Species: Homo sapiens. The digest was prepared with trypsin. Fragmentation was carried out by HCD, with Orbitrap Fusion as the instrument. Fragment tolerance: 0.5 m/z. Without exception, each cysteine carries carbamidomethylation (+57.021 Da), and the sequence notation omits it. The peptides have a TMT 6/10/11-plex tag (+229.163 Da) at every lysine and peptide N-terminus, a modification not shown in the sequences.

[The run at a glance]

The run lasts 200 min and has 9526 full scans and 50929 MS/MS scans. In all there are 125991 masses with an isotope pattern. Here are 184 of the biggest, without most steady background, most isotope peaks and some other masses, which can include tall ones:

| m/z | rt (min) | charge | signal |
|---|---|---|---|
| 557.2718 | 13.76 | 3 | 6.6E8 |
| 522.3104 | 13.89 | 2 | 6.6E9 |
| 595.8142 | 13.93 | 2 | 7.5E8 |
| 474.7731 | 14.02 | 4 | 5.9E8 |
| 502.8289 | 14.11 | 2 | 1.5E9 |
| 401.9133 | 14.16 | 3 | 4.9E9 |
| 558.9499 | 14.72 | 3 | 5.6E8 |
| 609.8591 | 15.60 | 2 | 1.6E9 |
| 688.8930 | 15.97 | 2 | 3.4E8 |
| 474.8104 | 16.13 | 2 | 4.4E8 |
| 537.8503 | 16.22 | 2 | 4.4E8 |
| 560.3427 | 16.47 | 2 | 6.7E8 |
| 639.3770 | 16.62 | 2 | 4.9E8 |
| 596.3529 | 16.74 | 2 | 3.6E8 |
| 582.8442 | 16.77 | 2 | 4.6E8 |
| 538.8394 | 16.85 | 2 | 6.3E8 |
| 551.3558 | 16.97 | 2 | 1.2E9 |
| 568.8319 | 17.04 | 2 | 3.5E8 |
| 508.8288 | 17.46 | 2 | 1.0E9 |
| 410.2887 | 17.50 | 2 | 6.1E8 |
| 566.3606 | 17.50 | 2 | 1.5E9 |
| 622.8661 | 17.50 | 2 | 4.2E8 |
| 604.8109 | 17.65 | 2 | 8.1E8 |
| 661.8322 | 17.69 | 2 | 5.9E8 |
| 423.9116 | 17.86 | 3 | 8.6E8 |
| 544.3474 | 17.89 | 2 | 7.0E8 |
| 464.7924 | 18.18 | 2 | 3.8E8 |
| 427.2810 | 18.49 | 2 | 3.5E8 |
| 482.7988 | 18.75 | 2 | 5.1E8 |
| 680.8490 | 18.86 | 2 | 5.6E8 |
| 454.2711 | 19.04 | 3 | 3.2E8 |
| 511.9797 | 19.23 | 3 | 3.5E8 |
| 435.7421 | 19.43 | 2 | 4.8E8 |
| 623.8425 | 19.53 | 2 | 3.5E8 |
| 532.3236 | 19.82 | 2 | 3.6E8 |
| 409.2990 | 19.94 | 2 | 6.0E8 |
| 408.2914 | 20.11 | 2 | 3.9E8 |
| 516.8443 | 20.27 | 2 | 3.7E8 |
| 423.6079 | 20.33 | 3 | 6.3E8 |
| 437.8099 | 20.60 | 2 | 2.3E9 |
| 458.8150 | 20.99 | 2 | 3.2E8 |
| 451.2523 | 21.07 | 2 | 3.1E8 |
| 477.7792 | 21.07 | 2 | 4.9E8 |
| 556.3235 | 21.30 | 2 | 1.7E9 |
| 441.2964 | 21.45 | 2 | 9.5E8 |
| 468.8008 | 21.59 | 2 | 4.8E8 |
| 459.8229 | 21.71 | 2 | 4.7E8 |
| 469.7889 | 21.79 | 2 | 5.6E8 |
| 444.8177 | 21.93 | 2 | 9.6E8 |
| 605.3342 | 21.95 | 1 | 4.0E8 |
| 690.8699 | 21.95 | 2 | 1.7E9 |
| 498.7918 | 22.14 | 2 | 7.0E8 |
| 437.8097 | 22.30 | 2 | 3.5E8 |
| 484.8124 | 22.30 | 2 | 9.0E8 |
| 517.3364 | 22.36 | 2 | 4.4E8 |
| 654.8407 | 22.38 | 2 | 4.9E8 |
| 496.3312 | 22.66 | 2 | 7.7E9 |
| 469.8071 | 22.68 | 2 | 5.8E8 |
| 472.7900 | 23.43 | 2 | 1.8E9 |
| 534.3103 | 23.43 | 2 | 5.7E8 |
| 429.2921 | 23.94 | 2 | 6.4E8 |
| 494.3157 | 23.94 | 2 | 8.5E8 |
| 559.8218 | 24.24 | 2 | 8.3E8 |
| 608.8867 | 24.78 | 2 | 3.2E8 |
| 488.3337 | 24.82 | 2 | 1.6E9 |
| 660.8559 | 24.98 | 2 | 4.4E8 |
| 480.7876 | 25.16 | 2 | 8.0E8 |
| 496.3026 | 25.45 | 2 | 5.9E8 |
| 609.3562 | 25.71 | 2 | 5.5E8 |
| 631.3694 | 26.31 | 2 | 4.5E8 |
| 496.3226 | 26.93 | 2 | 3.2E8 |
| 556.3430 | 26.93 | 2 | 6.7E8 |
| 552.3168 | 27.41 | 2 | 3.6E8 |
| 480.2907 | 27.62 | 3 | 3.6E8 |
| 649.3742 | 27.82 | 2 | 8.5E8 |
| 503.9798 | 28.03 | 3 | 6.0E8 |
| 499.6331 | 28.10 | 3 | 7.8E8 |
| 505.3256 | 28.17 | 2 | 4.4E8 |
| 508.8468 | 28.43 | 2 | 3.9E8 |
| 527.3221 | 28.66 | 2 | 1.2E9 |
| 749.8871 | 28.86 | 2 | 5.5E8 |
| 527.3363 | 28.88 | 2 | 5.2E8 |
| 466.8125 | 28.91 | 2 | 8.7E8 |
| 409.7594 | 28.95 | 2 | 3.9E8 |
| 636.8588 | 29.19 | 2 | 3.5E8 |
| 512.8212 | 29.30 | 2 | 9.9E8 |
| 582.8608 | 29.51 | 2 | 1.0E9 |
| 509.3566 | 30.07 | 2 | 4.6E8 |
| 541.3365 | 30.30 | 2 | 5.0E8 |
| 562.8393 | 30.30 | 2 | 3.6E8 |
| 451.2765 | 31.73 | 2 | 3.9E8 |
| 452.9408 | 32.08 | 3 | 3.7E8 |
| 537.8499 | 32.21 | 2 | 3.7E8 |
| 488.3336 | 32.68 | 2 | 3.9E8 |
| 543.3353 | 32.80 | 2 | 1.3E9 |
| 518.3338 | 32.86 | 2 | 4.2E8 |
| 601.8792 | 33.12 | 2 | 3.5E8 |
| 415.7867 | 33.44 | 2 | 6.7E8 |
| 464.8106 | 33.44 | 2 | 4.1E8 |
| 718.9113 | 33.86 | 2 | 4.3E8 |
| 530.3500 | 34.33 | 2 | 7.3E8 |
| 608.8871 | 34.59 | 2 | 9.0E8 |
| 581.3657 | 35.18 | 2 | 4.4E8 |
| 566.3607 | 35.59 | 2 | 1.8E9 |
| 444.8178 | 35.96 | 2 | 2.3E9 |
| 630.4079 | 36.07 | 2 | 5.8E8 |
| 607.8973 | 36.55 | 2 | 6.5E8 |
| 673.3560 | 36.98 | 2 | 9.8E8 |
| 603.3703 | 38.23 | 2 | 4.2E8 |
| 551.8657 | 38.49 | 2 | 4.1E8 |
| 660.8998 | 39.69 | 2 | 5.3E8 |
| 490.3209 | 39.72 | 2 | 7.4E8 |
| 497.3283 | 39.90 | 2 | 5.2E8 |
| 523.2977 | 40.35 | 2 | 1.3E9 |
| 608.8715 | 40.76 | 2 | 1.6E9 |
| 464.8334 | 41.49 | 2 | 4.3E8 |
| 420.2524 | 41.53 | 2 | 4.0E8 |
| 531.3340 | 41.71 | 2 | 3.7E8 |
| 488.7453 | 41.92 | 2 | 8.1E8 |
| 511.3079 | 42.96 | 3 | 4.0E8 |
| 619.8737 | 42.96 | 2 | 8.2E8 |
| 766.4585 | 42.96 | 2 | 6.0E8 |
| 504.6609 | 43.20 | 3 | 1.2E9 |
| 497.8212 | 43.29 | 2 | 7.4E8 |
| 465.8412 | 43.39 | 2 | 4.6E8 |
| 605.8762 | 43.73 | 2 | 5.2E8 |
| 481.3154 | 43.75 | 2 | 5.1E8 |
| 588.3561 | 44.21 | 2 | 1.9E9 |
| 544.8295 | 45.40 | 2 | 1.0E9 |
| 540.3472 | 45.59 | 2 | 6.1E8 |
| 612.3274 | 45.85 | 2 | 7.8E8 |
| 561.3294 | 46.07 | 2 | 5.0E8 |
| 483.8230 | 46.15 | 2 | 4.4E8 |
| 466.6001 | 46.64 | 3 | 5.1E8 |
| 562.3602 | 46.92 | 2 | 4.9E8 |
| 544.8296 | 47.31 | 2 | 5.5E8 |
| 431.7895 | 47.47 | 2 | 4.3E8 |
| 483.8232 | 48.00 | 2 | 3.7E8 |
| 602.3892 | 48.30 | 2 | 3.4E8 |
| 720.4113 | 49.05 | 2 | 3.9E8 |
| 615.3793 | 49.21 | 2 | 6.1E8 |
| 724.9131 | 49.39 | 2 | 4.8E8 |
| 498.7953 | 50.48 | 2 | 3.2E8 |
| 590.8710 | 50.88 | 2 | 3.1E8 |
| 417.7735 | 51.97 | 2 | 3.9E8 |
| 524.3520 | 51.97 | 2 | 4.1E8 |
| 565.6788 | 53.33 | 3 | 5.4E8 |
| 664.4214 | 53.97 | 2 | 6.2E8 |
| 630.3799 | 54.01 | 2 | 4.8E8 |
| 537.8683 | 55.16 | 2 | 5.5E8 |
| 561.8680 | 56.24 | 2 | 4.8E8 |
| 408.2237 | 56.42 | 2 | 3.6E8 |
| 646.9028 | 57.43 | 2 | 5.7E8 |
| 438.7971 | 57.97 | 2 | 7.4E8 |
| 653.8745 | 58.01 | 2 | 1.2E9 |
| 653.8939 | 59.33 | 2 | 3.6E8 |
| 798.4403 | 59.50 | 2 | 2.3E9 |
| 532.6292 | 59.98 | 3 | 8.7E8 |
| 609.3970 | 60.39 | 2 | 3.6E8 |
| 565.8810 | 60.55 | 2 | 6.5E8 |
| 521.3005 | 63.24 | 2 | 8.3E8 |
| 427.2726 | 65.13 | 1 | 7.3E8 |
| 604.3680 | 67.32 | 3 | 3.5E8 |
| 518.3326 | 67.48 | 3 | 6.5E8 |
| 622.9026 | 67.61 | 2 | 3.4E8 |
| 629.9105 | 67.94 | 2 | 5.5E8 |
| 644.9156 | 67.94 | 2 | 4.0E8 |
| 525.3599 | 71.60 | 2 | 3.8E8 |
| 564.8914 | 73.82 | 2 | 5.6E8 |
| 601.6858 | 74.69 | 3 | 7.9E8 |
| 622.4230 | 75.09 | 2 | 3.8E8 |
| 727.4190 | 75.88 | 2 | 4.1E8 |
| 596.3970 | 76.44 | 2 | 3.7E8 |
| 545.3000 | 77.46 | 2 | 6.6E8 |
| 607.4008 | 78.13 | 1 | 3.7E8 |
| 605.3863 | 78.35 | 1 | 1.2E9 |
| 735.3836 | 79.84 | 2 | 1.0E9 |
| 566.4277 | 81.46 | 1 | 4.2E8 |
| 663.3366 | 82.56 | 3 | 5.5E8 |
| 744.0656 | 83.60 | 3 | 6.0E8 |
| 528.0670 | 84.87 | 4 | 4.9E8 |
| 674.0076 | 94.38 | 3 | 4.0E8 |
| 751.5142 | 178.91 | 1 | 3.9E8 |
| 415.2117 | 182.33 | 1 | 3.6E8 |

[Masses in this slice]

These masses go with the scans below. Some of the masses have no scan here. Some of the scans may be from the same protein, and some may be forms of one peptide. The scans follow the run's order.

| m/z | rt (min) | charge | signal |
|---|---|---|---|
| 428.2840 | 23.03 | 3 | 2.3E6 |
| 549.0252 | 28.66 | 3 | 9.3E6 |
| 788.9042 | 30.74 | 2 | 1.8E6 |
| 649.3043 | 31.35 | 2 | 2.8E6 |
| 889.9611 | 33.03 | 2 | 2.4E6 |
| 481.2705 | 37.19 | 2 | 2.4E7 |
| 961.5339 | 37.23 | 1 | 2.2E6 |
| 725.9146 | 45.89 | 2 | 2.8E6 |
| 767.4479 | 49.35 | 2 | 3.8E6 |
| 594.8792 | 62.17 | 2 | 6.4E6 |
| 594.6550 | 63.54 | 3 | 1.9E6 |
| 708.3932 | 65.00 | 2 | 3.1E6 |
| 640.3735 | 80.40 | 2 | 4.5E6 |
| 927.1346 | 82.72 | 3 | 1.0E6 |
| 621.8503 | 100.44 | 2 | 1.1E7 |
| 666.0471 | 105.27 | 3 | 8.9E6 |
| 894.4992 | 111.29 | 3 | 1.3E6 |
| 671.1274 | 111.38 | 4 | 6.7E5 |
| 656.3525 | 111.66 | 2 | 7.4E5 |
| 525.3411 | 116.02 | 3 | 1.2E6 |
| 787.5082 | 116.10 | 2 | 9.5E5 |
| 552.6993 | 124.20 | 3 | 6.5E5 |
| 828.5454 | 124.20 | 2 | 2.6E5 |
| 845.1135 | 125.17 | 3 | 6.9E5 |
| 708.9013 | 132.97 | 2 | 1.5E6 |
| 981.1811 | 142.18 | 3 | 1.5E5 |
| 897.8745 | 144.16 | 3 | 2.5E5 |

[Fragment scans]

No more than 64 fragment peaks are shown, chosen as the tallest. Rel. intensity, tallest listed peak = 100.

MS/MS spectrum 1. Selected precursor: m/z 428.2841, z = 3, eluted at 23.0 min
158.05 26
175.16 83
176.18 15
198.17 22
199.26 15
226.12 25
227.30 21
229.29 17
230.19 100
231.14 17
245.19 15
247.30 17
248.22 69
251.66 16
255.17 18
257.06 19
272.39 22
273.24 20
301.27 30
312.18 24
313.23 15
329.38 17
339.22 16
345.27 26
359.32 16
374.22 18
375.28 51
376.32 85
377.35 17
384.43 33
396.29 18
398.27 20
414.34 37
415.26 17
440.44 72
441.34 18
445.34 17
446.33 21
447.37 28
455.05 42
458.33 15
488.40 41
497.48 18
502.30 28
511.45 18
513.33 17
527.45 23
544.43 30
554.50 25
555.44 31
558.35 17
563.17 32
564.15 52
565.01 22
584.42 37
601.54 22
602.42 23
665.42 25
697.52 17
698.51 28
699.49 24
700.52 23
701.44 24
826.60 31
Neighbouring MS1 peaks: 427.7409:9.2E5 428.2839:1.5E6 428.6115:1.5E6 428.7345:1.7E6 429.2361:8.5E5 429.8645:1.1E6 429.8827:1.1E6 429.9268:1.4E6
Likeliest peptide: KAHLLSR
Reliability: 0.60
Lower-ranked matches: none
Source protein: Uncharacterized protein C16orf96 (C16orf96, A6NNT2), if the peptide is right
Labelled peaks:
* 175.16 = y1
* 375.28 = y3
* 398.27 = b3(2+)
* 455.05 = b4(2+)
* 488.40 = y4
* 511.45 = b5(2+)

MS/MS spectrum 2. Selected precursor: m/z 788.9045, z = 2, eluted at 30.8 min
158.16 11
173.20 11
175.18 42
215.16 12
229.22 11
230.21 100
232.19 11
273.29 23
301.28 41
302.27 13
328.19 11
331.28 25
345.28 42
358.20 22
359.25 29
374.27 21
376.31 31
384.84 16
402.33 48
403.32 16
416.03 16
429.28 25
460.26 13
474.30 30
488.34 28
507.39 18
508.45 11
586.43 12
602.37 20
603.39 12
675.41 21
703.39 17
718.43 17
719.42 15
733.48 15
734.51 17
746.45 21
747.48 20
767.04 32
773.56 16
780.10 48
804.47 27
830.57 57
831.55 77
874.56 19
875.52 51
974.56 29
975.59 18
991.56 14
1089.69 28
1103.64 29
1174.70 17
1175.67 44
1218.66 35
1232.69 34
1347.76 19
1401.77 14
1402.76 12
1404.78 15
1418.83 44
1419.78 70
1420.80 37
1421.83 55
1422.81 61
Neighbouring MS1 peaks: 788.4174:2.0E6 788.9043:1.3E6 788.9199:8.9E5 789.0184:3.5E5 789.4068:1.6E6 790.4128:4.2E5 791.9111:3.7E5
Likeliest peptide: EENTTAVEEIGR
Reliability: 0.99
Lower-ranked matches: none
Source protein: MAP3K12-binding inhibitory protein 1 (MBIP, Q9NS73)
Labelled peaks:
* 158.16 = y1-17
* 175.18 = y1
* 215.16 = y2-17
* 232.19 = y2
* 328.19 = y3-17
* 331.28 = a1
* 345.28 = y3
* 359.25 = b1
* 460.26 = a2
* 474.30 = y4
* 488.34 = b2
* 586.43 = y5-17
* 602.37 = b3
* 603.39 = y5
* 675.41 = a4
* 703.39 = b4
* 773.56 = y7
* 780.10 = precursor-18(2+)
* 804.47 = b5
* 874.56 = y8
* 875.52 = b6
* 974.56 = b7
* 975.59 = y9
* 1089.69 = y10
* 1103.64 = b8
* 1218.66 = y11
* 1232.69 = b9
* 1402.76 = b11

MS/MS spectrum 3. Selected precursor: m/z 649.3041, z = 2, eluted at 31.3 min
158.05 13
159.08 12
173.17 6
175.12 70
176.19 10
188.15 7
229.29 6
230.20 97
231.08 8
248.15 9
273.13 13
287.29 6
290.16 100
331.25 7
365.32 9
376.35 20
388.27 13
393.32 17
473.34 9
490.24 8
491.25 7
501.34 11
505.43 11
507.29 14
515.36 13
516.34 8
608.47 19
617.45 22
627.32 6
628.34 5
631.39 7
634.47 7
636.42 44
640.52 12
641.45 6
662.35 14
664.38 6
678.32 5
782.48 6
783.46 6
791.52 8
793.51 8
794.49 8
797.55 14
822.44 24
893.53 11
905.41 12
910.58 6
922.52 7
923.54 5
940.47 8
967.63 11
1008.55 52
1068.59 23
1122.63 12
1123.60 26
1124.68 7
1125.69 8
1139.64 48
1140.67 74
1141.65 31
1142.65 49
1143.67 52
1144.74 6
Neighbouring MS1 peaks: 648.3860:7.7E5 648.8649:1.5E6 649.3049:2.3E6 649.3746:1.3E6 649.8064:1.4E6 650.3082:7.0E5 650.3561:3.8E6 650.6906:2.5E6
Likeliest peptide: YNEWADDR
Reliability: 0.99
Lower-ranked matches: none
Source protein: Pre-mRNA-splicing factor ATP-dependent RNA helicase PRP16 (DHX38, Q92620)
Labelled peaks:
* 158.05 = y1-17
* 175.12 = y1
* 273.13 = y2-17
* 290.16 = y2
* 365.32 = a1
* 388.27 = y3-17
* 393.32 = b1
* 490.24 = b2-17
* 507.29 = b2
* 608.47 = a3
* 636.42 = b3
* 640.52 = precursor-18(2+)
* 662.35 = y5
* 791.52 = y6
* 822.44 = b4
* 893.53 = b5
* 905.41 = y7
* 1008.55 = b6
* 1123.60 = b7
* 1124.68 = b7 13C

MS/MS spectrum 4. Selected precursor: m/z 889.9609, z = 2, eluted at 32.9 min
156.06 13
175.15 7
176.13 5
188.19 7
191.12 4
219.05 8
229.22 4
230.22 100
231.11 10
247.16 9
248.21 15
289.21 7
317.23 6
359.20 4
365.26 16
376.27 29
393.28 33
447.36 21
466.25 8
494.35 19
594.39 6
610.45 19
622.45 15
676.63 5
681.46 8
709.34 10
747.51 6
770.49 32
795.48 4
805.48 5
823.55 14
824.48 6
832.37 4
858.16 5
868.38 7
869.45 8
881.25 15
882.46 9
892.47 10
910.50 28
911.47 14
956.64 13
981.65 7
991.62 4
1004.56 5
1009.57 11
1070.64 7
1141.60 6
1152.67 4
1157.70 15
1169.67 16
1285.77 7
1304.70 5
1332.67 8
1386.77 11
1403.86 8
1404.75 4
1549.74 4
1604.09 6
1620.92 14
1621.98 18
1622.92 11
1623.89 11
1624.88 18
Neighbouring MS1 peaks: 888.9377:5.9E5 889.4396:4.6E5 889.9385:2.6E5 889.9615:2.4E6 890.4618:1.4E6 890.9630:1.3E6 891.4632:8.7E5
Likeliest peptide: YTQSNSVCYAK
Reliability: 0.99
Lower-ranked matches: none
Source protein: Bifunctional purine biosynthesis protein ATIC (ATIC, P31939)
Labelled peaks:
* 365.26 = a1
* 376.27 = y1
* 393.28 = b1
* 447.36 = y2
* 466.25 = a2
* 494.35 = b2
* 594.39 = a3
* 610.45 = y3
* 622.45 = b3
* 681.46 = a4
* 709.34 = b4
* 770.49 = y4
* 795.48 = a5
* 805.48 = b5-18
* 823.55 = b5
* 824.48 = b5 13C
* 869.45 = y5
* 881.25 = precursor-18(2+)
* 892.47 = b6-18
* 910.50 = b6
* 911.47 = b6 13C
* 956.64 = y6
* 981.65 = a7
* 991.62 = b7-18
* 1009.57 = b7
* 1070.64 = y7
* 1141.60 = a8
* 1152.67 = b8-17
* 1157.70 = y8
* 1169.67 = b8
* 1285.77 = y9
* 1304.70 = a9
* 1332.67 = b9
* 1386.77 = y10
* 1403.86 = b10
* 1404.75 = b10 13C

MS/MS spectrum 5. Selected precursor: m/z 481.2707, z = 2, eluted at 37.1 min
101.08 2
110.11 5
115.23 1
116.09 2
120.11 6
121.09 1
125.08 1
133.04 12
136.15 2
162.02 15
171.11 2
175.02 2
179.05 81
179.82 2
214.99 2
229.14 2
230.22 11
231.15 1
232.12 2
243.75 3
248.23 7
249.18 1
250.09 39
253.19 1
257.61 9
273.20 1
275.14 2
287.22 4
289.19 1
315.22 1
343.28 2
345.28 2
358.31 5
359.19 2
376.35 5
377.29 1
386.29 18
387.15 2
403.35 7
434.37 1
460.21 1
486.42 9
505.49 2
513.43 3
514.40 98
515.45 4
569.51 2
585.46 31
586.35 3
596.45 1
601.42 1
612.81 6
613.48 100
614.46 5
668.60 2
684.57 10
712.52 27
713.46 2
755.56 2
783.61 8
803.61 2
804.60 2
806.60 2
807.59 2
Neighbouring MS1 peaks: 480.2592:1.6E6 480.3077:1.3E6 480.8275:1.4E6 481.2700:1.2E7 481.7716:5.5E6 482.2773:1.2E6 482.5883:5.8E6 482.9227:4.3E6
Likeliest peptide: GVQVVAC
Reliability: 0.99
Lower-ranked matches: none
Source protein: Peroxiredoxin-5, mitochondrial (PRDX5, P30044)
Labelled peaks:
* 162.02 = y1-17
* 179.05 = y1
* 250.09 = y2
* 287.22 = b1
* 358.31 = a2
* 386.29 = b2
* 387.15 = b2 13C
* 486.42 = a3
* 514.40 = b3
* 515.45 = b3 13C
* 585.46 = a4
* 613.48 = b4
* 614.46 = b4 13C
* 684.57 = a5
* 712.52 = b5
* 713.46 = b5 13C
* 783.61 = b6

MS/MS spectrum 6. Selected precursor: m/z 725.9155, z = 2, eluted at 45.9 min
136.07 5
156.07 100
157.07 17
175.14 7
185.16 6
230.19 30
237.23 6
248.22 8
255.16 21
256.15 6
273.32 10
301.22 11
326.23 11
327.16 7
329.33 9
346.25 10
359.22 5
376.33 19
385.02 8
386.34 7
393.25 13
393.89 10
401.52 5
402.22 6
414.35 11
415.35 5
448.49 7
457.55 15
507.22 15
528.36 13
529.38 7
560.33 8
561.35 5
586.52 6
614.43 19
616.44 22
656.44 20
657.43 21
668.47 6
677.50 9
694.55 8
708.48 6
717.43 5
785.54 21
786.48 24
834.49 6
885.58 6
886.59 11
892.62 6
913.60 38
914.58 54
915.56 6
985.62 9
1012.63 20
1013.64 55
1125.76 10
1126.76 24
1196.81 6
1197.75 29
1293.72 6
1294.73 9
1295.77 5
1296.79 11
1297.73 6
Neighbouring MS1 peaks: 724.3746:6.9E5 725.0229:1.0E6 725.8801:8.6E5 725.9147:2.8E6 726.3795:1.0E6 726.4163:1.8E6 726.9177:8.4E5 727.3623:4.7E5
Likeliest peptide: ALNQEQVIAVH
Reliability: 0.99
Lower-ranked matches: none
Source protein: GMP synthase [glutamine-hydrolyzing] (GMPS, P49915)
Labelled peaks:
* 156.07 = y1
* 237.23 = y2-18
* 255.16 = y2
* 273.32 = a1
* 301.22 = b1
* 326.23 = y3
* 386.34 = a2
* 414.35 = b2
* 528.36 = b3
* 656.44 = b4
* 785.54 = b5
* 885.58 = a6
* 913.60 = b6
* 1012.63 = b7
* 1125.76 = b8
* 1196.81 = b9
* 1295.77 = b10

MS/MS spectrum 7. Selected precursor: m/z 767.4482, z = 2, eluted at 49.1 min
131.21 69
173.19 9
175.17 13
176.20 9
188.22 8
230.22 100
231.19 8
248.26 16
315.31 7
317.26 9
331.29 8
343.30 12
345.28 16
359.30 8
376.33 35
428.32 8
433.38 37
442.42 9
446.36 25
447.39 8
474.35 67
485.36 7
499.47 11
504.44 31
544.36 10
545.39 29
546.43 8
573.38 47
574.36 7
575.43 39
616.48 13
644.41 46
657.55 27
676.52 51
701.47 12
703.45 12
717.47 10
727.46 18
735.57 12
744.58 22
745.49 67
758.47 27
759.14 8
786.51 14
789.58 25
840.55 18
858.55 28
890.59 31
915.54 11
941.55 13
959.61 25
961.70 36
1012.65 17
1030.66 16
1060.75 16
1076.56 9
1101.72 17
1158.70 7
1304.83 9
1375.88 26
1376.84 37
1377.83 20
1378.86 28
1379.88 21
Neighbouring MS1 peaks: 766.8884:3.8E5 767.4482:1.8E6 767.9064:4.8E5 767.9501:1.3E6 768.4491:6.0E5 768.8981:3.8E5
Likeliest peptide: S[Formyl]EVATLTAAGK
Reliability: 0.90
Lower-ranked matches: none
Source protein: ATP synthase F(1) complex subunit gamma, mitochondrial (ATP5F1C, P36542)
Labelled peaks:
* 317.26 = a1
* 345.28 = b1
* 359.30 = y1-17
* 376.33 = y1
* 433.38 = y2
* 446.36 = a2
* 474.35 = b2
* 504.44 = y3
* 545.39 = a3
* 573.38 = b3
* 574.36 = b3 13C
* 575.43 = y4
* 616.48 = a4
* 644.41 = b4
* 676.52 = y5
* 717.47 = a5
* 727.46 = b5-18
* 745.49 = b5
* 758.47 = precursor-18(2+)
* 789.58 = y6
* 840.55 = b6-18
* 858.55 = b6
* 890.59 = y7
* 941.55 = b7-18
* 959.61 = b7
* 961.70 = y8
* 1012.65 = b8-18
* 1030.66 = b8
* 1060.75 = y9
* 1101.72 = b9
* 1158.70 = b10

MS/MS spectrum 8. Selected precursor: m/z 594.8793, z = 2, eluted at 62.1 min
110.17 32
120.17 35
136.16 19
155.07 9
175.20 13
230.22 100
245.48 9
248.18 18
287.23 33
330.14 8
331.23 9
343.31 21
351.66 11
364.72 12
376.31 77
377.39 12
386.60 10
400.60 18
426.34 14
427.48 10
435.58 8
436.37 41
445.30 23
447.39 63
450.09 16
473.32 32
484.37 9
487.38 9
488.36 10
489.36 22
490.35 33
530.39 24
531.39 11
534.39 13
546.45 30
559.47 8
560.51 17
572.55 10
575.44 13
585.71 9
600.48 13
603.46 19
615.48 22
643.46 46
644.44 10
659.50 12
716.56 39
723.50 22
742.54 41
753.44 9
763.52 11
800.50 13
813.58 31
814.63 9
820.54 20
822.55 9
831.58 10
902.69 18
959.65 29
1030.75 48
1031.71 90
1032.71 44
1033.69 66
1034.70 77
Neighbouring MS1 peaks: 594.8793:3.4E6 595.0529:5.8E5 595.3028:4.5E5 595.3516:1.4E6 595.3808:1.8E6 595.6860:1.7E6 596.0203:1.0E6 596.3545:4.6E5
Likeliest peptide: GWGLVAK
Reliability: 0.99
Lower-ranked matches: none
Source protein: Histone-lysine N-methyltransferase NSD2 (NSD2, O96028)
Labelled peaks:
* 287.23 = b1
* 376.31 = y1
* 377.39 = y1 13C
* 445.30 = a2
* 447.39 = y2
* 473.32 = b2
* 530.39 = b3
* 531.39 = b3 13C
* 546.45 = y3
* 615.48 = a4
* 643.46 = b4
* 644.44 = b4 13C
* 659.50 = y4
* 716.56 = y5
* 742.54 = b5
* 813.58 = b6
* 814.63 = b6 13C
* 902.69 = y6

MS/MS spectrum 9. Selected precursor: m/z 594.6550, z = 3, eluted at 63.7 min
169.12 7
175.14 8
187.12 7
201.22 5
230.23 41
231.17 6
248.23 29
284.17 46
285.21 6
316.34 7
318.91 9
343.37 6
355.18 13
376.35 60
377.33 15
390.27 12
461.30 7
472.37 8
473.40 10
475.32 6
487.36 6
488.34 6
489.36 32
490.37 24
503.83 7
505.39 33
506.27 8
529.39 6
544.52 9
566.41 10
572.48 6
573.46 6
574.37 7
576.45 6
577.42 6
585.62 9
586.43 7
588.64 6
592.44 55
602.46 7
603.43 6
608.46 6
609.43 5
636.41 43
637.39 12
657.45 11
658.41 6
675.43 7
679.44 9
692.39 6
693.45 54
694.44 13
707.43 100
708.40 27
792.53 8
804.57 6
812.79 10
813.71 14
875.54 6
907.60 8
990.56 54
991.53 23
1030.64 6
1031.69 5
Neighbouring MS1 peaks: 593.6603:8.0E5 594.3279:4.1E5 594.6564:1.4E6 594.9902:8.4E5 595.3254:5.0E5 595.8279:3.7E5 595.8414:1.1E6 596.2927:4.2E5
Likeliest peptide: CVFAPADVTSEK
Reliability: 0.99
Lower-ranked matches: none
Source protein: 3-hydroxyacyl-CoA dehydrogenase type-2 (HSD17B10, Q99714)
Labelled peaks:
* 318.91 = b3(2+)
* 376.35 = y1
* 377.33 = y1 13C
* 390.27 = b1
* 461.30 = a2
* 489.36 = b2
* 505.39 = y2
* 506.27 = y2 13C
* 529.39 = y8-18(2+)
* 592.44 = y3
* 608.46 = a3
* 636.41 = b3
* 637.39 = b3 13C
* 675.43 = y4-18
* 679.44 = a4
* 693.45 = y4
* 694.44 = y4 13C
* 707.43 = b4
* 708.40 = b4 13C
* 792.53 = y5
* 804.57 = b5
* 875.54 = b6
* 907.60 = y6
* 990.56 = b7
* 991.53 = b7 13C

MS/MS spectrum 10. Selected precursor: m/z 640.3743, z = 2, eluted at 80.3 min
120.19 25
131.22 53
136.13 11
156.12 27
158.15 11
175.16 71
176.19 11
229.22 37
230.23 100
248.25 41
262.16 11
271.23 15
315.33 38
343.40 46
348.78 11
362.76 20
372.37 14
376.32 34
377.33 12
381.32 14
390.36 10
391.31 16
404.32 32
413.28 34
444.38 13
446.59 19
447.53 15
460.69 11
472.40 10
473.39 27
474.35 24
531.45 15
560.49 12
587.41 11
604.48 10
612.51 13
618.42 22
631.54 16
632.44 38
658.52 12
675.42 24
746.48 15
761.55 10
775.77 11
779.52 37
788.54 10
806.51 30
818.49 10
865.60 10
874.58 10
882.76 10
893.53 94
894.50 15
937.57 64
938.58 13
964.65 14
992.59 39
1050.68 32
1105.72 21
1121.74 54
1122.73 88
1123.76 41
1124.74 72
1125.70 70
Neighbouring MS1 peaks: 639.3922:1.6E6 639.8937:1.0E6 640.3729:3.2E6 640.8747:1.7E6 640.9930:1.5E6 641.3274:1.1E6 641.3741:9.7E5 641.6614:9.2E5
Likeliest peptide: LMGTFNVIR
Reliability: 0.99
Lower-ranked matches: none
Source protein: 3-hydroxyacyl-CoA dehydrogenase type-2 (HSD17B10, Q99714)
Labelled peaks:
* 120.19 = imm. F
* 158.15 = y1-17
* 175.16 = y1
* 271.23 = y2-17
* 315.33 = a1
* 343.40 = b1
* 474.35 = b2
* 531.45 = b3
* 631.54 = precursor-18(2+)
* 632.44 = b4
* 761.55 = b5-18
* 779.52 = b5
* 788.54 = y7-18
* 806.51 = y7
* 893.53 = b6
* 894.50 = b6 13C
* 937.57 = y8
* 938.58 = y8 13C
* 964.65 = a7
* 992.59 = b7
* 1105.72 = b8

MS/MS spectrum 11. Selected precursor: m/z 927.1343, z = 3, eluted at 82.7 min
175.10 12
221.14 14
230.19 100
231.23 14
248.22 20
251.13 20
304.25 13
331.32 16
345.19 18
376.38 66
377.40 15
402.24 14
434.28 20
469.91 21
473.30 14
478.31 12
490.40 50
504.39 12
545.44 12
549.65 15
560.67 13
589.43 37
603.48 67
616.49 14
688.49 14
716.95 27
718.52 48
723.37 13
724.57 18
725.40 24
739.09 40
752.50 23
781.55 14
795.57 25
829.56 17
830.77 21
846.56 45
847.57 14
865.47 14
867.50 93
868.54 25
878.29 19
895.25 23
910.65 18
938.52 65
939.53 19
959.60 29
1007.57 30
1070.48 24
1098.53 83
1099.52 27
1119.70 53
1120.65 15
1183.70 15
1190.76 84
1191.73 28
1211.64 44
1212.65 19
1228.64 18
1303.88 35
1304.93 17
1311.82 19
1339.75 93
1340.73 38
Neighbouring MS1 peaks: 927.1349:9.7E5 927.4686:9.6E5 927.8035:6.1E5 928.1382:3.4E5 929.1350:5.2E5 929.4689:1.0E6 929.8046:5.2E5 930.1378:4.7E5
Likeliest peptide: TSGNYDACLQHLACLQDINK
Reliability: 0.99
Lower-ranked matches: none
Source protein: CCR4-NOT transcription complex subunit 10 (CNOT10, Q9H9A5)
Labelled peaks:
* 331.32 = b1
* 376.38 = y1
* 377.40 = y1 13C
* 469.91 = b7(2+)
* 490.40 = y2
* 589.43 = b4
* 603.48 = y3
* 718.52 = y4
* 739.09 = b11(2+)
* 752.50 = b5
* 795.57 = b12(2+)
* 829.56 = y5-17
* 846.56 = y5
* 847.57 = y5 13C
* 867.50 = b6
* 868.54 = b6 13C
* 938.52 = b7
* 939.53 = b7 13C
* 959.60 = y6
* 1098.53 = b8
* 1099.52 = b8 13C
* 1119.70 = y7
* 1120.65 = y7 13C
* 1190.76 = y8
* 1191.73 = y8 13C
* 1211.64 = b9
* 1212.65 = b9 13C
* 1303.88 = y9
* 1304.93 = y9 13C
* 1339.75 = b10
* 1340.73 = b10 13C

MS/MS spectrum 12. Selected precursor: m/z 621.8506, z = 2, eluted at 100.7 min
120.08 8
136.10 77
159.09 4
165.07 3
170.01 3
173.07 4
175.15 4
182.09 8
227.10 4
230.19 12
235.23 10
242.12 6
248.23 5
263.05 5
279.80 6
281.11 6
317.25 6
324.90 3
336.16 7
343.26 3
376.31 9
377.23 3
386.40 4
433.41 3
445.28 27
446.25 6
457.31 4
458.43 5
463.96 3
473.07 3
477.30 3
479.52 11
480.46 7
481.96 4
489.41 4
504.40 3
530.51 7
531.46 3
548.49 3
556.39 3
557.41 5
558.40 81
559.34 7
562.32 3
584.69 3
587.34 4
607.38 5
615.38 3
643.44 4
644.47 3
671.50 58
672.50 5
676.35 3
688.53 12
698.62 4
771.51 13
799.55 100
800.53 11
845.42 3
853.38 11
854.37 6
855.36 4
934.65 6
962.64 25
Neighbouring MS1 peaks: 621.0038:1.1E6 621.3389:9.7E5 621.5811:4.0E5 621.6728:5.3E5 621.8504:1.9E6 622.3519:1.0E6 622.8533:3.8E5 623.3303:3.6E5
Likeliest peptide: SQLLQYVY
Reliability: 0.99
Lower-ranked matches: none
Source protein: DNA replication licensing factor MCM4 (MCM4, P33991)
Labelled peaks:
* 136.10 = imm. Y
* 182.09 = y1
* 281.11 = y2
* 317.25 = b1
* 445.28 = b2
* 446.25 = b2 13C
* 558.40 = b3
* 559.34 = b3 13C
* 643.44 = a4
* 671.50 = b4
* 672.50 = b4 13C
* 771.51 = a5
* 799.55 = b5
* 800.53 = b5 13C
* 934.65 = a6
* 962.64 = b6

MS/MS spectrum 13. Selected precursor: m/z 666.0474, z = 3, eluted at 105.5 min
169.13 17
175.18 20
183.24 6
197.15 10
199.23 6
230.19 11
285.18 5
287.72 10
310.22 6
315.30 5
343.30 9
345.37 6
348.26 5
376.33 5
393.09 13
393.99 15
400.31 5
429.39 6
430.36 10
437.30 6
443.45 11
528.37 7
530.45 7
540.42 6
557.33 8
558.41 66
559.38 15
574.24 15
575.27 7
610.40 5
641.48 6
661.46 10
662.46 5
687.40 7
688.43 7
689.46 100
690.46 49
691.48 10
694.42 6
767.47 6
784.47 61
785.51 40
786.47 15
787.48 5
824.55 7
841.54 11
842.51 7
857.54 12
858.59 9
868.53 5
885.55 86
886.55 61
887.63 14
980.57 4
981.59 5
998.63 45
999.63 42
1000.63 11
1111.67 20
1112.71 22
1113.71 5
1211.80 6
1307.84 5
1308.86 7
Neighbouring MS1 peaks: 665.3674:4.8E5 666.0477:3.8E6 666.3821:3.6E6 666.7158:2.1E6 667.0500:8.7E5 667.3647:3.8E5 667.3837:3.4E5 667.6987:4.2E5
Likeliest peptide: ISQMPVILTPLHFDR
Reliability: 0.99
Lower-ranked matches: none
Source protein: GMP synthase [glutamine-hydrolyzing] (GMPS, P49915)
Labelled peaks:
* 175.18 = y1
* 287.72 = y4(2+)
* 315.30 = a1
* 343.30 = b1
* 393.09 = y6(2+)
* 393.99 = b5(2+)
* 430.36 = b2
* 437.30 = y3
* 443.45 = y7(2+)
* 530.45 = a3
* 540.42 = b3-18
* 557.33 = y4-17
* 558.41 = b3
* 559.38 = b3 13C
* 574.24 = y4
* 575.27 = y4 13C
* 661.46 = a4
* 687.40 = y5
* 689.46 = b4
* 690.46 = b4 13C
* 767.47 = y6-17
* 784.47 = y6
* 785.51 = y6 13C
* 857.54 = a6
* 885.55 = y7 or b6
* 998.63 = y8 or b7
* 1111.67 = y9 or b8
* 1307.84 = y11

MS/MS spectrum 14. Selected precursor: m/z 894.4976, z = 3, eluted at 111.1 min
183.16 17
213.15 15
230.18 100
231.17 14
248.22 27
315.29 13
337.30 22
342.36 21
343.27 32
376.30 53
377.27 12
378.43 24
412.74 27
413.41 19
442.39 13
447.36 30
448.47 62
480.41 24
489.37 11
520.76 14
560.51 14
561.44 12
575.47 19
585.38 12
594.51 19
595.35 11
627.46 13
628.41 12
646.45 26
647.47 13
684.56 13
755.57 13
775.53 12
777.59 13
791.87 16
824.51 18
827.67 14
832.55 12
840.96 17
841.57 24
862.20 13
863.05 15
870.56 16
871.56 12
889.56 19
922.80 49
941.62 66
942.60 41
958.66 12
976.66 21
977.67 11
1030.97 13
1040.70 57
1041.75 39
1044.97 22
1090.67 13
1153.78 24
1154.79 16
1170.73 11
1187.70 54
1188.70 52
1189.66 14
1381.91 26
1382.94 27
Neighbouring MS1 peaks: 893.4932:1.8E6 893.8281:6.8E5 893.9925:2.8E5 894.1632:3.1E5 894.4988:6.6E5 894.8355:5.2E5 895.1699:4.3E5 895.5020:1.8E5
Likeliest peptide: LVGQGAS[Formyl]AVLLDLPNSGGEAQAK
Reliability: 0.90
Lower-ranked matches: none
Source protein: 3-hydroxyacyl-CoA dehydrogenase type-2 (HSD17B10, Q99714)
Labelled peaks:
* 315.29 = a1
* 343.27 = b1
* 376.30 = y1
* 377.27 = y1 13C
* 442.39 = b2
* 447.36 = y2
* 575.47 = y3
* 594.51 = y10(2+)
* 627.46 = b4
* 646.45 = y4
* 647.47 = y4 13C
* 684.56 = b5
* 755.57 = b6
* 775.53 = y5
* 832.55 = y6
* 862.20 = y15-18(2+)
* 870.56 = b7
* 889.56 = y7
* 941.62 = b8
* 942.60 = b8 13C
* 976.66 = y8
* 977.67 = y8 13C
* 1040.70 = b9
* 1041.75 = b9 13C
* 1090.67 = y9
* 1153.78 = b10
* 1154.79 = b10 13C
* 1187.70 = y10
* 1381.91 = b12
* 1382.94 = b12 13C

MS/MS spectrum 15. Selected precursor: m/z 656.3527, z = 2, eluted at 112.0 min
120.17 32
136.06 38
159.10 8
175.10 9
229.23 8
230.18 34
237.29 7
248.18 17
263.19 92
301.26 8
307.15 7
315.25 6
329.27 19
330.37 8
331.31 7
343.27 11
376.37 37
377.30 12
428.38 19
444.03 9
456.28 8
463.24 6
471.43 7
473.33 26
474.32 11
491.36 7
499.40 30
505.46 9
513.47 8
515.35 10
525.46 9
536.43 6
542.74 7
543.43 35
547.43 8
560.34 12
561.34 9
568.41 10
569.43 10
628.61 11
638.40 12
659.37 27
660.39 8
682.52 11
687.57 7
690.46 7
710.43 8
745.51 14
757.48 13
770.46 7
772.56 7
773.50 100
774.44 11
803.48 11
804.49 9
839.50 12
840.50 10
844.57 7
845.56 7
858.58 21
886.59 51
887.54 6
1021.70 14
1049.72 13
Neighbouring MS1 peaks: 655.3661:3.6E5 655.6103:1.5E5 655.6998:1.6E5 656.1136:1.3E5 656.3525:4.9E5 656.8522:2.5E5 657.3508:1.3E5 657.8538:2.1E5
Likeliest peptide: VVACNLYPF
Reliability: 0.99
Lower-ranked matches: none
Source protein: Bifunctional purine biosynthesis protein ATIC (ATIC, P31939)
Labelled peaks:
* 120.17 = imm. F
* 136.06 = imm. Y
* 263.19 = y2
* 301.26 = a1
* 329.27 = b1
* 428.38 = b2
* 471.43 = a3
* 499.40 = b3
* 659.37 = b4
* 660.39 = b4 13C
* 745.51 = a5
* 773.50 = b5
* 774.44 = b5 13C
* 858.58 = a6
* 886.59 = b6
* 887.54 = b6 13C
* 1049.72 = b7

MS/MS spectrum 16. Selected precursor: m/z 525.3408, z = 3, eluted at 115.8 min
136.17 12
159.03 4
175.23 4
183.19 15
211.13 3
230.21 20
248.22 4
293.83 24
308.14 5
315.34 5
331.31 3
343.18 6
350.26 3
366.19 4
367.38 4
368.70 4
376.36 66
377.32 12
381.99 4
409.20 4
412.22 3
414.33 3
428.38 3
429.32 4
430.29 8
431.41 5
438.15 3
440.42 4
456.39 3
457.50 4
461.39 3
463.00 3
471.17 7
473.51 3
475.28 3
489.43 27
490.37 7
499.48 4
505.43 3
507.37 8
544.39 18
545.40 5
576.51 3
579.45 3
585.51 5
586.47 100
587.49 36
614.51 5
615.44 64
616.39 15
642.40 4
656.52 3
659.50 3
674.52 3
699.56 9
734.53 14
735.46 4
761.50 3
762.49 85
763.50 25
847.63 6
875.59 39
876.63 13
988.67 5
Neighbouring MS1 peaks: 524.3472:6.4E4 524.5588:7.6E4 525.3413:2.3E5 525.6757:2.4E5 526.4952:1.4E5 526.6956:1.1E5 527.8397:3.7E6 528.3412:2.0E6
Likeliest peptide: SLNAFLLPIK
Reliability: 0.99
Lower-ranked matches: none
Source protein: GMP synthase [glutamine-hydrolyzing] (GMPS, P49915)
Labelled peaks:
* 293.83 = y3(2+)
* 350.26 = y4(2+)
* 376.36 = y1
* 377.32 = y1 13C
* 430.29 = b2
* 489.43 = y2
* 490.37 = y2 13C
* 544.39 = b3
* 545.40 = b3 13C
* 586.47 = y3
* 587.49 = y3 13C
* 615.44 = b4
* 616.39 = b4 13C
* 699.56 = y4
* 734.53 = a5
* 762.49 = b5
* 763.50 = b5 13C
* 875.59 = b6
* 876.63 = b6 13C
* 988.67 = b7

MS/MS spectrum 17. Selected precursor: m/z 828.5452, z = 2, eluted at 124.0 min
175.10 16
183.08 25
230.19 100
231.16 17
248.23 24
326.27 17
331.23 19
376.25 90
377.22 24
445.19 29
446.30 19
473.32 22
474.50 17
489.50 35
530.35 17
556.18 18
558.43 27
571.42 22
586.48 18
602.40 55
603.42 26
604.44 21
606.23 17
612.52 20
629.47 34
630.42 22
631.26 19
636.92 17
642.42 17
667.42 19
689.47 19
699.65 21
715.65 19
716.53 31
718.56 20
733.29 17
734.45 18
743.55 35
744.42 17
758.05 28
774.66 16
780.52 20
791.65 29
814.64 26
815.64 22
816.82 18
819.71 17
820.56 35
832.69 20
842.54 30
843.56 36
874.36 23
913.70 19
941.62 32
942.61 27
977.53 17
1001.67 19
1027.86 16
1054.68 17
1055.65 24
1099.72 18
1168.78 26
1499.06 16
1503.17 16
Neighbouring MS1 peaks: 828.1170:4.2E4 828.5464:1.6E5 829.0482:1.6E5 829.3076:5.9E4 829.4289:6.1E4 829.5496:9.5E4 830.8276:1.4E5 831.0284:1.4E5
Likeliest peptide: TNLANVVLLLK
Reliability: 0.99
Lower-ranked matches: none
Source protein: Pre-mRNA-splicing factor ATP-dependent RNA helicase PRP16 (DHX38, Q92620)
Labelled peaks:
* 331.23 = b1
* 376.25 = y1
* 377.22 = y1 13C
* 445.19 = b2
* 489.50 = y2
* 530.35 = a3
* 558.43 = b3
* 602.40 = y3
* 603.42 = y3 13C
* 612.52 = b4-17
* 629.47 = b4
* 715.65 = y4
* 743.55 = b5
* 744.42 = b5 13C
* 814.64 = y5
* 819.71 = precursor-18(2+)
* 842.54 = b6
* 913.70 = y6
* 941.62 = b7
* 1027.86 = y7
* 1054.68 = b8

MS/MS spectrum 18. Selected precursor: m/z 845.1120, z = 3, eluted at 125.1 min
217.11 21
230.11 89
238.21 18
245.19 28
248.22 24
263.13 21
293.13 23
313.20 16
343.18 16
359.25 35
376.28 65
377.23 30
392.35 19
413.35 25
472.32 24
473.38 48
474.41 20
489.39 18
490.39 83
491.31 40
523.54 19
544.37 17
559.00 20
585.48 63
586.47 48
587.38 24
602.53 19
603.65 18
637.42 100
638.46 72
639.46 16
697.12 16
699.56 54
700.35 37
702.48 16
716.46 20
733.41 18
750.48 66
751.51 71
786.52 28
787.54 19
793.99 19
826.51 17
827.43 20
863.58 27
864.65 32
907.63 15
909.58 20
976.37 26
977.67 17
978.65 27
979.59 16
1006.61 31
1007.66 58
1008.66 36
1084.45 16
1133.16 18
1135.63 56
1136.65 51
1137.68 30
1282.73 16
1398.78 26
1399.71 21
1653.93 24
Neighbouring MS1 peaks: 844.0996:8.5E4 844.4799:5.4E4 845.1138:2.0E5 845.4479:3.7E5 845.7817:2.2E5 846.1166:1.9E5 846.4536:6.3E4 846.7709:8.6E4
Likeliest peptide: ELLNSGYEFDEGSIIFNK
Reliability: 0.99
Lower-ranked matches: none
Source protein: ATP synthase F(1) complex subunit gamma, mitochondrial (ATP5F1C, P36542)
Labelled peaks:
* 359.25 = b1
* 376.28 = y1
* 472.32 = b2
* 473.38 = y2-17
* 474.41 = y2-17 13C
* 490.39 = y2
* 585.48 = b3
* 637.42 = y3
* 699.56 = b10(2+) or b4
* 733.41 = y4-17
* 750.48 = y4
* 786.52 = b5
* 826.51 = b6-17
* 863.58 = y5
* 1006.61 = b7
* 1007.66 = y7
* 1008.66 = y7 13C
* 1135.63 = b8
* 1136.65 = y8
* 1137.68 = y8 13C
* 1282.73 = b9
* 1398.78 = y10
* 1399.71 = y10 13C

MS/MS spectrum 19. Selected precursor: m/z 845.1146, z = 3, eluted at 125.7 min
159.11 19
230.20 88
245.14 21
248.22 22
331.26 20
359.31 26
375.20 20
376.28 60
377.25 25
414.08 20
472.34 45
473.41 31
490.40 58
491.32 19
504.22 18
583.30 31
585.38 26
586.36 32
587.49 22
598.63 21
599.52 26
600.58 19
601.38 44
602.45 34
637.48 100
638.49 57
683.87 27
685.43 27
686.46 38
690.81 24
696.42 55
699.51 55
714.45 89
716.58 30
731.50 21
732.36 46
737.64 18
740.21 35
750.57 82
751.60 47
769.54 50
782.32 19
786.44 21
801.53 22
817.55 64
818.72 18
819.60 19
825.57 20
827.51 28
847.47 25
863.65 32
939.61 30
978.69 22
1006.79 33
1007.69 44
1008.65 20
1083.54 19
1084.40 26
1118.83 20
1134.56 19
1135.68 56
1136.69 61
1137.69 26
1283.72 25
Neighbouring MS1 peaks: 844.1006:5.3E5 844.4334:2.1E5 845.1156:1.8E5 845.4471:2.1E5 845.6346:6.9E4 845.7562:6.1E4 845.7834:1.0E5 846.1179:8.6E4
The same precursor as scan 18. Shared peaks include scan 18's b8, y1, y2, y3, y4, y5, y7 and y8.
Likeliest peptide: ELLNSGYEFDEGSIIFNK
Reliability: 0.99
Lower-ranked matches: none
Source protein: ATP synthase F(1) complex subunit gamma, mitochondrial (ATP5F1C, P36542)
Labelled peaks:
* 331.26 = a1
* 359.31 = b1
* 376.28 = y1
* 472.34 = b2
* 490.40 = y2
* 491.32 = y2 13C
* 585.38 = b3
* 637.48 = y3
* 699.51 = b4 or b10(2+)
* 750.57 = y4
* 751.60 = y4 13C
* 769.54 = b5-17
* 786.44 = b5
* 825.57 = b6-18
* 863.65 = y5
* 1007.69 = y7
* 1008.65 = y7 13C
* 1135.68 = b8
* 1136.69 = y8
* 1137.69 = y8 13C

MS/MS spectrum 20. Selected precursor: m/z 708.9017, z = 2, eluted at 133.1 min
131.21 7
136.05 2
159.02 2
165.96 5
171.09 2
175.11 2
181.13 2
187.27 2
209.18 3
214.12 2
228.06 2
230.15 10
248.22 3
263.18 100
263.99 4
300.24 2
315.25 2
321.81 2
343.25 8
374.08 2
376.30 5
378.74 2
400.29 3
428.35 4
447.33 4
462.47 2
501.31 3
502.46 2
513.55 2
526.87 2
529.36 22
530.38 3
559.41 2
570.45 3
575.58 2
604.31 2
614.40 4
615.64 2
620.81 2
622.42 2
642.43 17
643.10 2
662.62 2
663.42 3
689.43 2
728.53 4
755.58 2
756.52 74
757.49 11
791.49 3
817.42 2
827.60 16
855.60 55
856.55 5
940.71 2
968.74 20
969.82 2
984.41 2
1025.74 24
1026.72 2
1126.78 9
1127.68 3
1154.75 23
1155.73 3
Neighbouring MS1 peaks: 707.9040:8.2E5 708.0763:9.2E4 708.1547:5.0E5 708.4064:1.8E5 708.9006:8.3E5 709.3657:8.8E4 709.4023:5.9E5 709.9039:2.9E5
Likeliest peptide: LGEINVIGEPF
Reliability: 0.99
Lower-ranked matches: none
Source protein: DNA replication licensing factor MCM4 (MCM4, P33991)
Labelled peaks:
* 263.18 = y2
* 315.25 = a1
* 343.25 = b1
* 400.29 = b2
* 501.31 = a3
* 529.36 = b3
* 530.38 = b3 13C
* 614.40 = a4
* 642.43 = b4
* 728.53 = a5
* 756.52 = b5
* 757.49 = b5 13C
* 827.60 = a6
* 855.60 = b6
* 856.55 = b6 13C
* 940.71 = a7
* 968.74 = b7
* 969.82 = b7 13C
* 1025.74 = b8
* 1026.72 = b8 13C
* 1126.78 = a9
* 1154.75 = b9
* 1155.73 = b9 13C

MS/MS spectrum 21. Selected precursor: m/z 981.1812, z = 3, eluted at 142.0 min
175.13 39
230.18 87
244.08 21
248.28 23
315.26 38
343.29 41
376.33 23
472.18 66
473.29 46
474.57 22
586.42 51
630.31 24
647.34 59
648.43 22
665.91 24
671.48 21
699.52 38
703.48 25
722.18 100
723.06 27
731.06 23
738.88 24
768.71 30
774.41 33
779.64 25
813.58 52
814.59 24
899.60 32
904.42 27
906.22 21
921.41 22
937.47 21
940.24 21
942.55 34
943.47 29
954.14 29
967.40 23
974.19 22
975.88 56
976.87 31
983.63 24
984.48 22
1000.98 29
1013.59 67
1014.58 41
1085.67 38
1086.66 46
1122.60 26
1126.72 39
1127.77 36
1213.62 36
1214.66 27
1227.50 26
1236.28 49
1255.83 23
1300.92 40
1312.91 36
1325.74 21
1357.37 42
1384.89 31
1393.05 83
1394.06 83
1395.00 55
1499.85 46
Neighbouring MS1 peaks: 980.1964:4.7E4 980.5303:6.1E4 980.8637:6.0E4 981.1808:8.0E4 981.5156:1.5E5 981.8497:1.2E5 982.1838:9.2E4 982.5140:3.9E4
Likeliest peptide: LENLNEAIEEDIVQSVLRPTNCR
Reliability: 0.99
Lower-ranked matches: none
Source protein: Wings apart-like protein homolog (WAPL, Q7Z5K2)
Labelled peaks:
* 175.13 = y1
* 315.26 = a1
* 343.29 = b1
* 586.42 = b3
* 630.31 = y5-17
* 647.34 = y5
* 648.43 = y5 13C
* 671.48 = a4
* 699.52 = b4
* 722.18 = y12(2+)
* 779.64 = y13(2+)
* 813.58 = b5
* 814.59 = b5 13C
* 942.55 = b6
* 1000.98 = y17(2+)
* 1013.59 = b7 or b16(2+)
* 1126.72 = b8
* 1255.83 = b9
* 1499.85 = b11

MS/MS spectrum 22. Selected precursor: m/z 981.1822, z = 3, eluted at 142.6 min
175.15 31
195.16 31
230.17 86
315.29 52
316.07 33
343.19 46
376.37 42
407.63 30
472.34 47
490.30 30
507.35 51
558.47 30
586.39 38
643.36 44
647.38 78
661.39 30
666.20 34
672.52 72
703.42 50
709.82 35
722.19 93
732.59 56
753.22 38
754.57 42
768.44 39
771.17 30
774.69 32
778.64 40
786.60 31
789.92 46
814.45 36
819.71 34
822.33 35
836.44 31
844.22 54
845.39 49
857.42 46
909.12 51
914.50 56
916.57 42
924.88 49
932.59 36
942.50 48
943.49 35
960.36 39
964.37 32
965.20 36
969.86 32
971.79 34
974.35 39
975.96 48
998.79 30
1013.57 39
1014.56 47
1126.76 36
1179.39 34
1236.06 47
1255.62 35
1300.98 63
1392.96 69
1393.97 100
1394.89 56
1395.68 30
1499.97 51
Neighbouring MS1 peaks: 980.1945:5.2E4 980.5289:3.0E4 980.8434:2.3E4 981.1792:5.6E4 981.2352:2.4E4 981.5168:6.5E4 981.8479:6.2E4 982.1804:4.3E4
The same precursor as scan 21. Shared peaks include scan 21's b1, b3, b6, b8, b9, y1, y5 and y12(2+).
Likeliest peptide: LENLNEAIEEDIVQSVLRPTNCR
Reliability: 0.99
Lower-ranked matches: none
Source protein: Wings apart-like protein homolog (WAPL, Q7Z5K2)
Labelled peaks:
* 175.15 = y1
* 315.29 = a1
* 343.19 = b1
* 472.34 = b2
* 558.47 = a3
* 586.39 = b3
* 647.38 = y5
* 722.19 = y12(2+)
* 844.22 = y14(2+)
* 916.57 = y7
* 942.50 = b6
* 943.49 = b6 13C
* 964.37 = b15(2+)
* 965.20 = y16(2+)
* 1013.57 = b7 or b16(2+)
* 1126.76 = b8
* 1236.06 = y21(2+)
* 1255.62 = b9

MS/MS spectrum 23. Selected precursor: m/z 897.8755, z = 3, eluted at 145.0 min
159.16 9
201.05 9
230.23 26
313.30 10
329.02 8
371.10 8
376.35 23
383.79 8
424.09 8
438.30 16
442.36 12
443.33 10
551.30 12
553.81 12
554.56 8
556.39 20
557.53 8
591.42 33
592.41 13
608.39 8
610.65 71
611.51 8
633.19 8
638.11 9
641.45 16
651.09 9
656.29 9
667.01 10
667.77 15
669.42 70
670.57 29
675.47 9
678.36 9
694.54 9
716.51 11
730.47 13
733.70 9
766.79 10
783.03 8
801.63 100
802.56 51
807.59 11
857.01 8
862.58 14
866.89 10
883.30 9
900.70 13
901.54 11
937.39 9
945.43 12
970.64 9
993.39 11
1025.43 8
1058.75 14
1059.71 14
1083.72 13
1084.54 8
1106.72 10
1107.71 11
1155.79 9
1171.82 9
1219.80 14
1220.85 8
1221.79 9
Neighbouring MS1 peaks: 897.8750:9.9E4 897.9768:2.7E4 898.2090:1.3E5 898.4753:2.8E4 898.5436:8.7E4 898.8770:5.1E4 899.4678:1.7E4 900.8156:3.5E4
Likeliest peptide: VLNLPPENLITSISAVPISQK
Reliability: 0.99
Lower-ranked matches: none
Source protein: Probable arginine--tRNA ligase, mitochondrial (RARS2, Q5T160)
Labelled peaks:
* 376.35 = y1
* 442.36 = b2
* 556.39 = b3
* 557.53 = b3 13C
* 591.42 = y3
* 592.41 = y3 13C
* 610.65 = b9(2+)
* 667.01 = b10(2+)
* 669.42 = b4
* 670.57 = b4 13C
* 801.63 = y5
* 802.56 = y5 13C
* 900.70 = y6
* 1058.75 = y8
* 1059.71 = y18-18(2+)
* 1106.72 = b8
* 1171.82 = y9
* 1219.80 = b9
* 1220.85 = b9 13C

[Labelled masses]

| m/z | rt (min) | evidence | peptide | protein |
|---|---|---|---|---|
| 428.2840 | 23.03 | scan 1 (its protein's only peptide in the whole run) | KAHLLSR (uncertain) | C16orf96, if the peptide is right (rests on one peptide) |
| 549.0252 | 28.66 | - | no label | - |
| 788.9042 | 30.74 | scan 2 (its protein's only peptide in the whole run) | EENTTAVEEIGR | MBIP (rests on one peptide) |
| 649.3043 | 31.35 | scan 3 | YNEWADDR | DHX38 |
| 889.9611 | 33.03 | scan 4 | YTQSNSVCYAK | ATIC |
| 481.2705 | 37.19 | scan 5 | GVQVVAC | PRDX5 |
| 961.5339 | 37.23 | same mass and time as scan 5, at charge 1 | GVQVVAC | PRDX5 |
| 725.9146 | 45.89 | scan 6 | ALNQEQVIAVH | GMPS |
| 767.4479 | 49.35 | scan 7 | S[Formyl]EVATLTAAGK | ATP5F1C |
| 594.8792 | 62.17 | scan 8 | GWGLVAK | NSD2 |
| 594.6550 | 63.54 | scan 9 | CVFAPADVTSEK | HSD17B10 |
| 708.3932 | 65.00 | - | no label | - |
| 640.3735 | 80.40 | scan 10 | LMGTFNVIR | HSD17B10 |
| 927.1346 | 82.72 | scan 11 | TSGNYDACLQHLACLQDINK | CNOT10 |
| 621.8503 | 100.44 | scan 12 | SQLLQYVY | MCM4 |
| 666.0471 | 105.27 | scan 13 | ISQMPVILTPLHFDR | GMPS |
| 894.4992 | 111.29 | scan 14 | LVGQGAS[Formyl]AVLLDLPNSGGEAQAK | HSD17B10 |
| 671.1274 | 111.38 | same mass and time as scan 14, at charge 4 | LVGQGAS[Formyl]AVLLDLPNSGGEAQAK | HSD17B10 |
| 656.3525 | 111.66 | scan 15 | VVACNLYPF | ATIC |
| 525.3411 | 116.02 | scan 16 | SLNAFLLPIK | GMPS |
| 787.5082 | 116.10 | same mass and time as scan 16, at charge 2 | SLNAFLLPIK | GMPS |
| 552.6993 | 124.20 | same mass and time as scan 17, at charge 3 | TNLANVVLLLK | DHX38 |
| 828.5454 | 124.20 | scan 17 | TNLANVVLLLK | DHX38 |
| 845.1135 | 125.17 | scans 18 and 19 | ELLNSGYEFDEGSIIFNK | ATP5F1C |
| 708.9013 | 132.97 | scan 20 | LGEINVIGEPF | MCM4 |
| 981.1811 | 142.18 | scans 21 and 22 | LENLNEAIEEDIVQSVLRPTNCR | WAPL |
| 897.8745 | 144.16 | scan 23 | VLNLPPENLITSISAVPISQK | RARS2 |

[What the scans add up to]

- Scans 3 and 17: 2 peptides of Pre-mRNA-splicing factor ATP-dependent RNA helicase PRP16 (DHX38, Q92620). These scans cover residues 274-281 and 889-899 of its 1227 residues.
- Scans 4 and 15: 2 peptides of Bifunctional purine biosynthesis protein ATIC (ATIC, P31939). These scans cover residues 98-106 and 427-437 of its 592 residues.
- Scans 6, 13 and 16: 3 peptides of GMP synthase [glutamine-hydrolyzing] (GMPS, P49915). These scans cover residues 259-269, 506-515 and 608-622 of its 693 residues.
- Scans 7, 18 and 19: 2 peptides of ATP synthase F(1) complex subunit gamma, mitochondrial (ATP5F1C, P36542). These scans cover residues 116-126 and 172-189 of its 298 residues.
- Scans 9, 10 and 14: 3 peptides of 3-hydroxyacyl-CoA dehydrogenase type-2 (HSD17B10, Q99714). These scans cover residues 30-52, 58-69 and 122-130 of its 261 residues.
- Scans 12 and 20: 2 peptides of DNA replication licensing factor MCM4 (MCM4, P33991). These scans cover residues 197-207 and 517-524 of its 863 residues.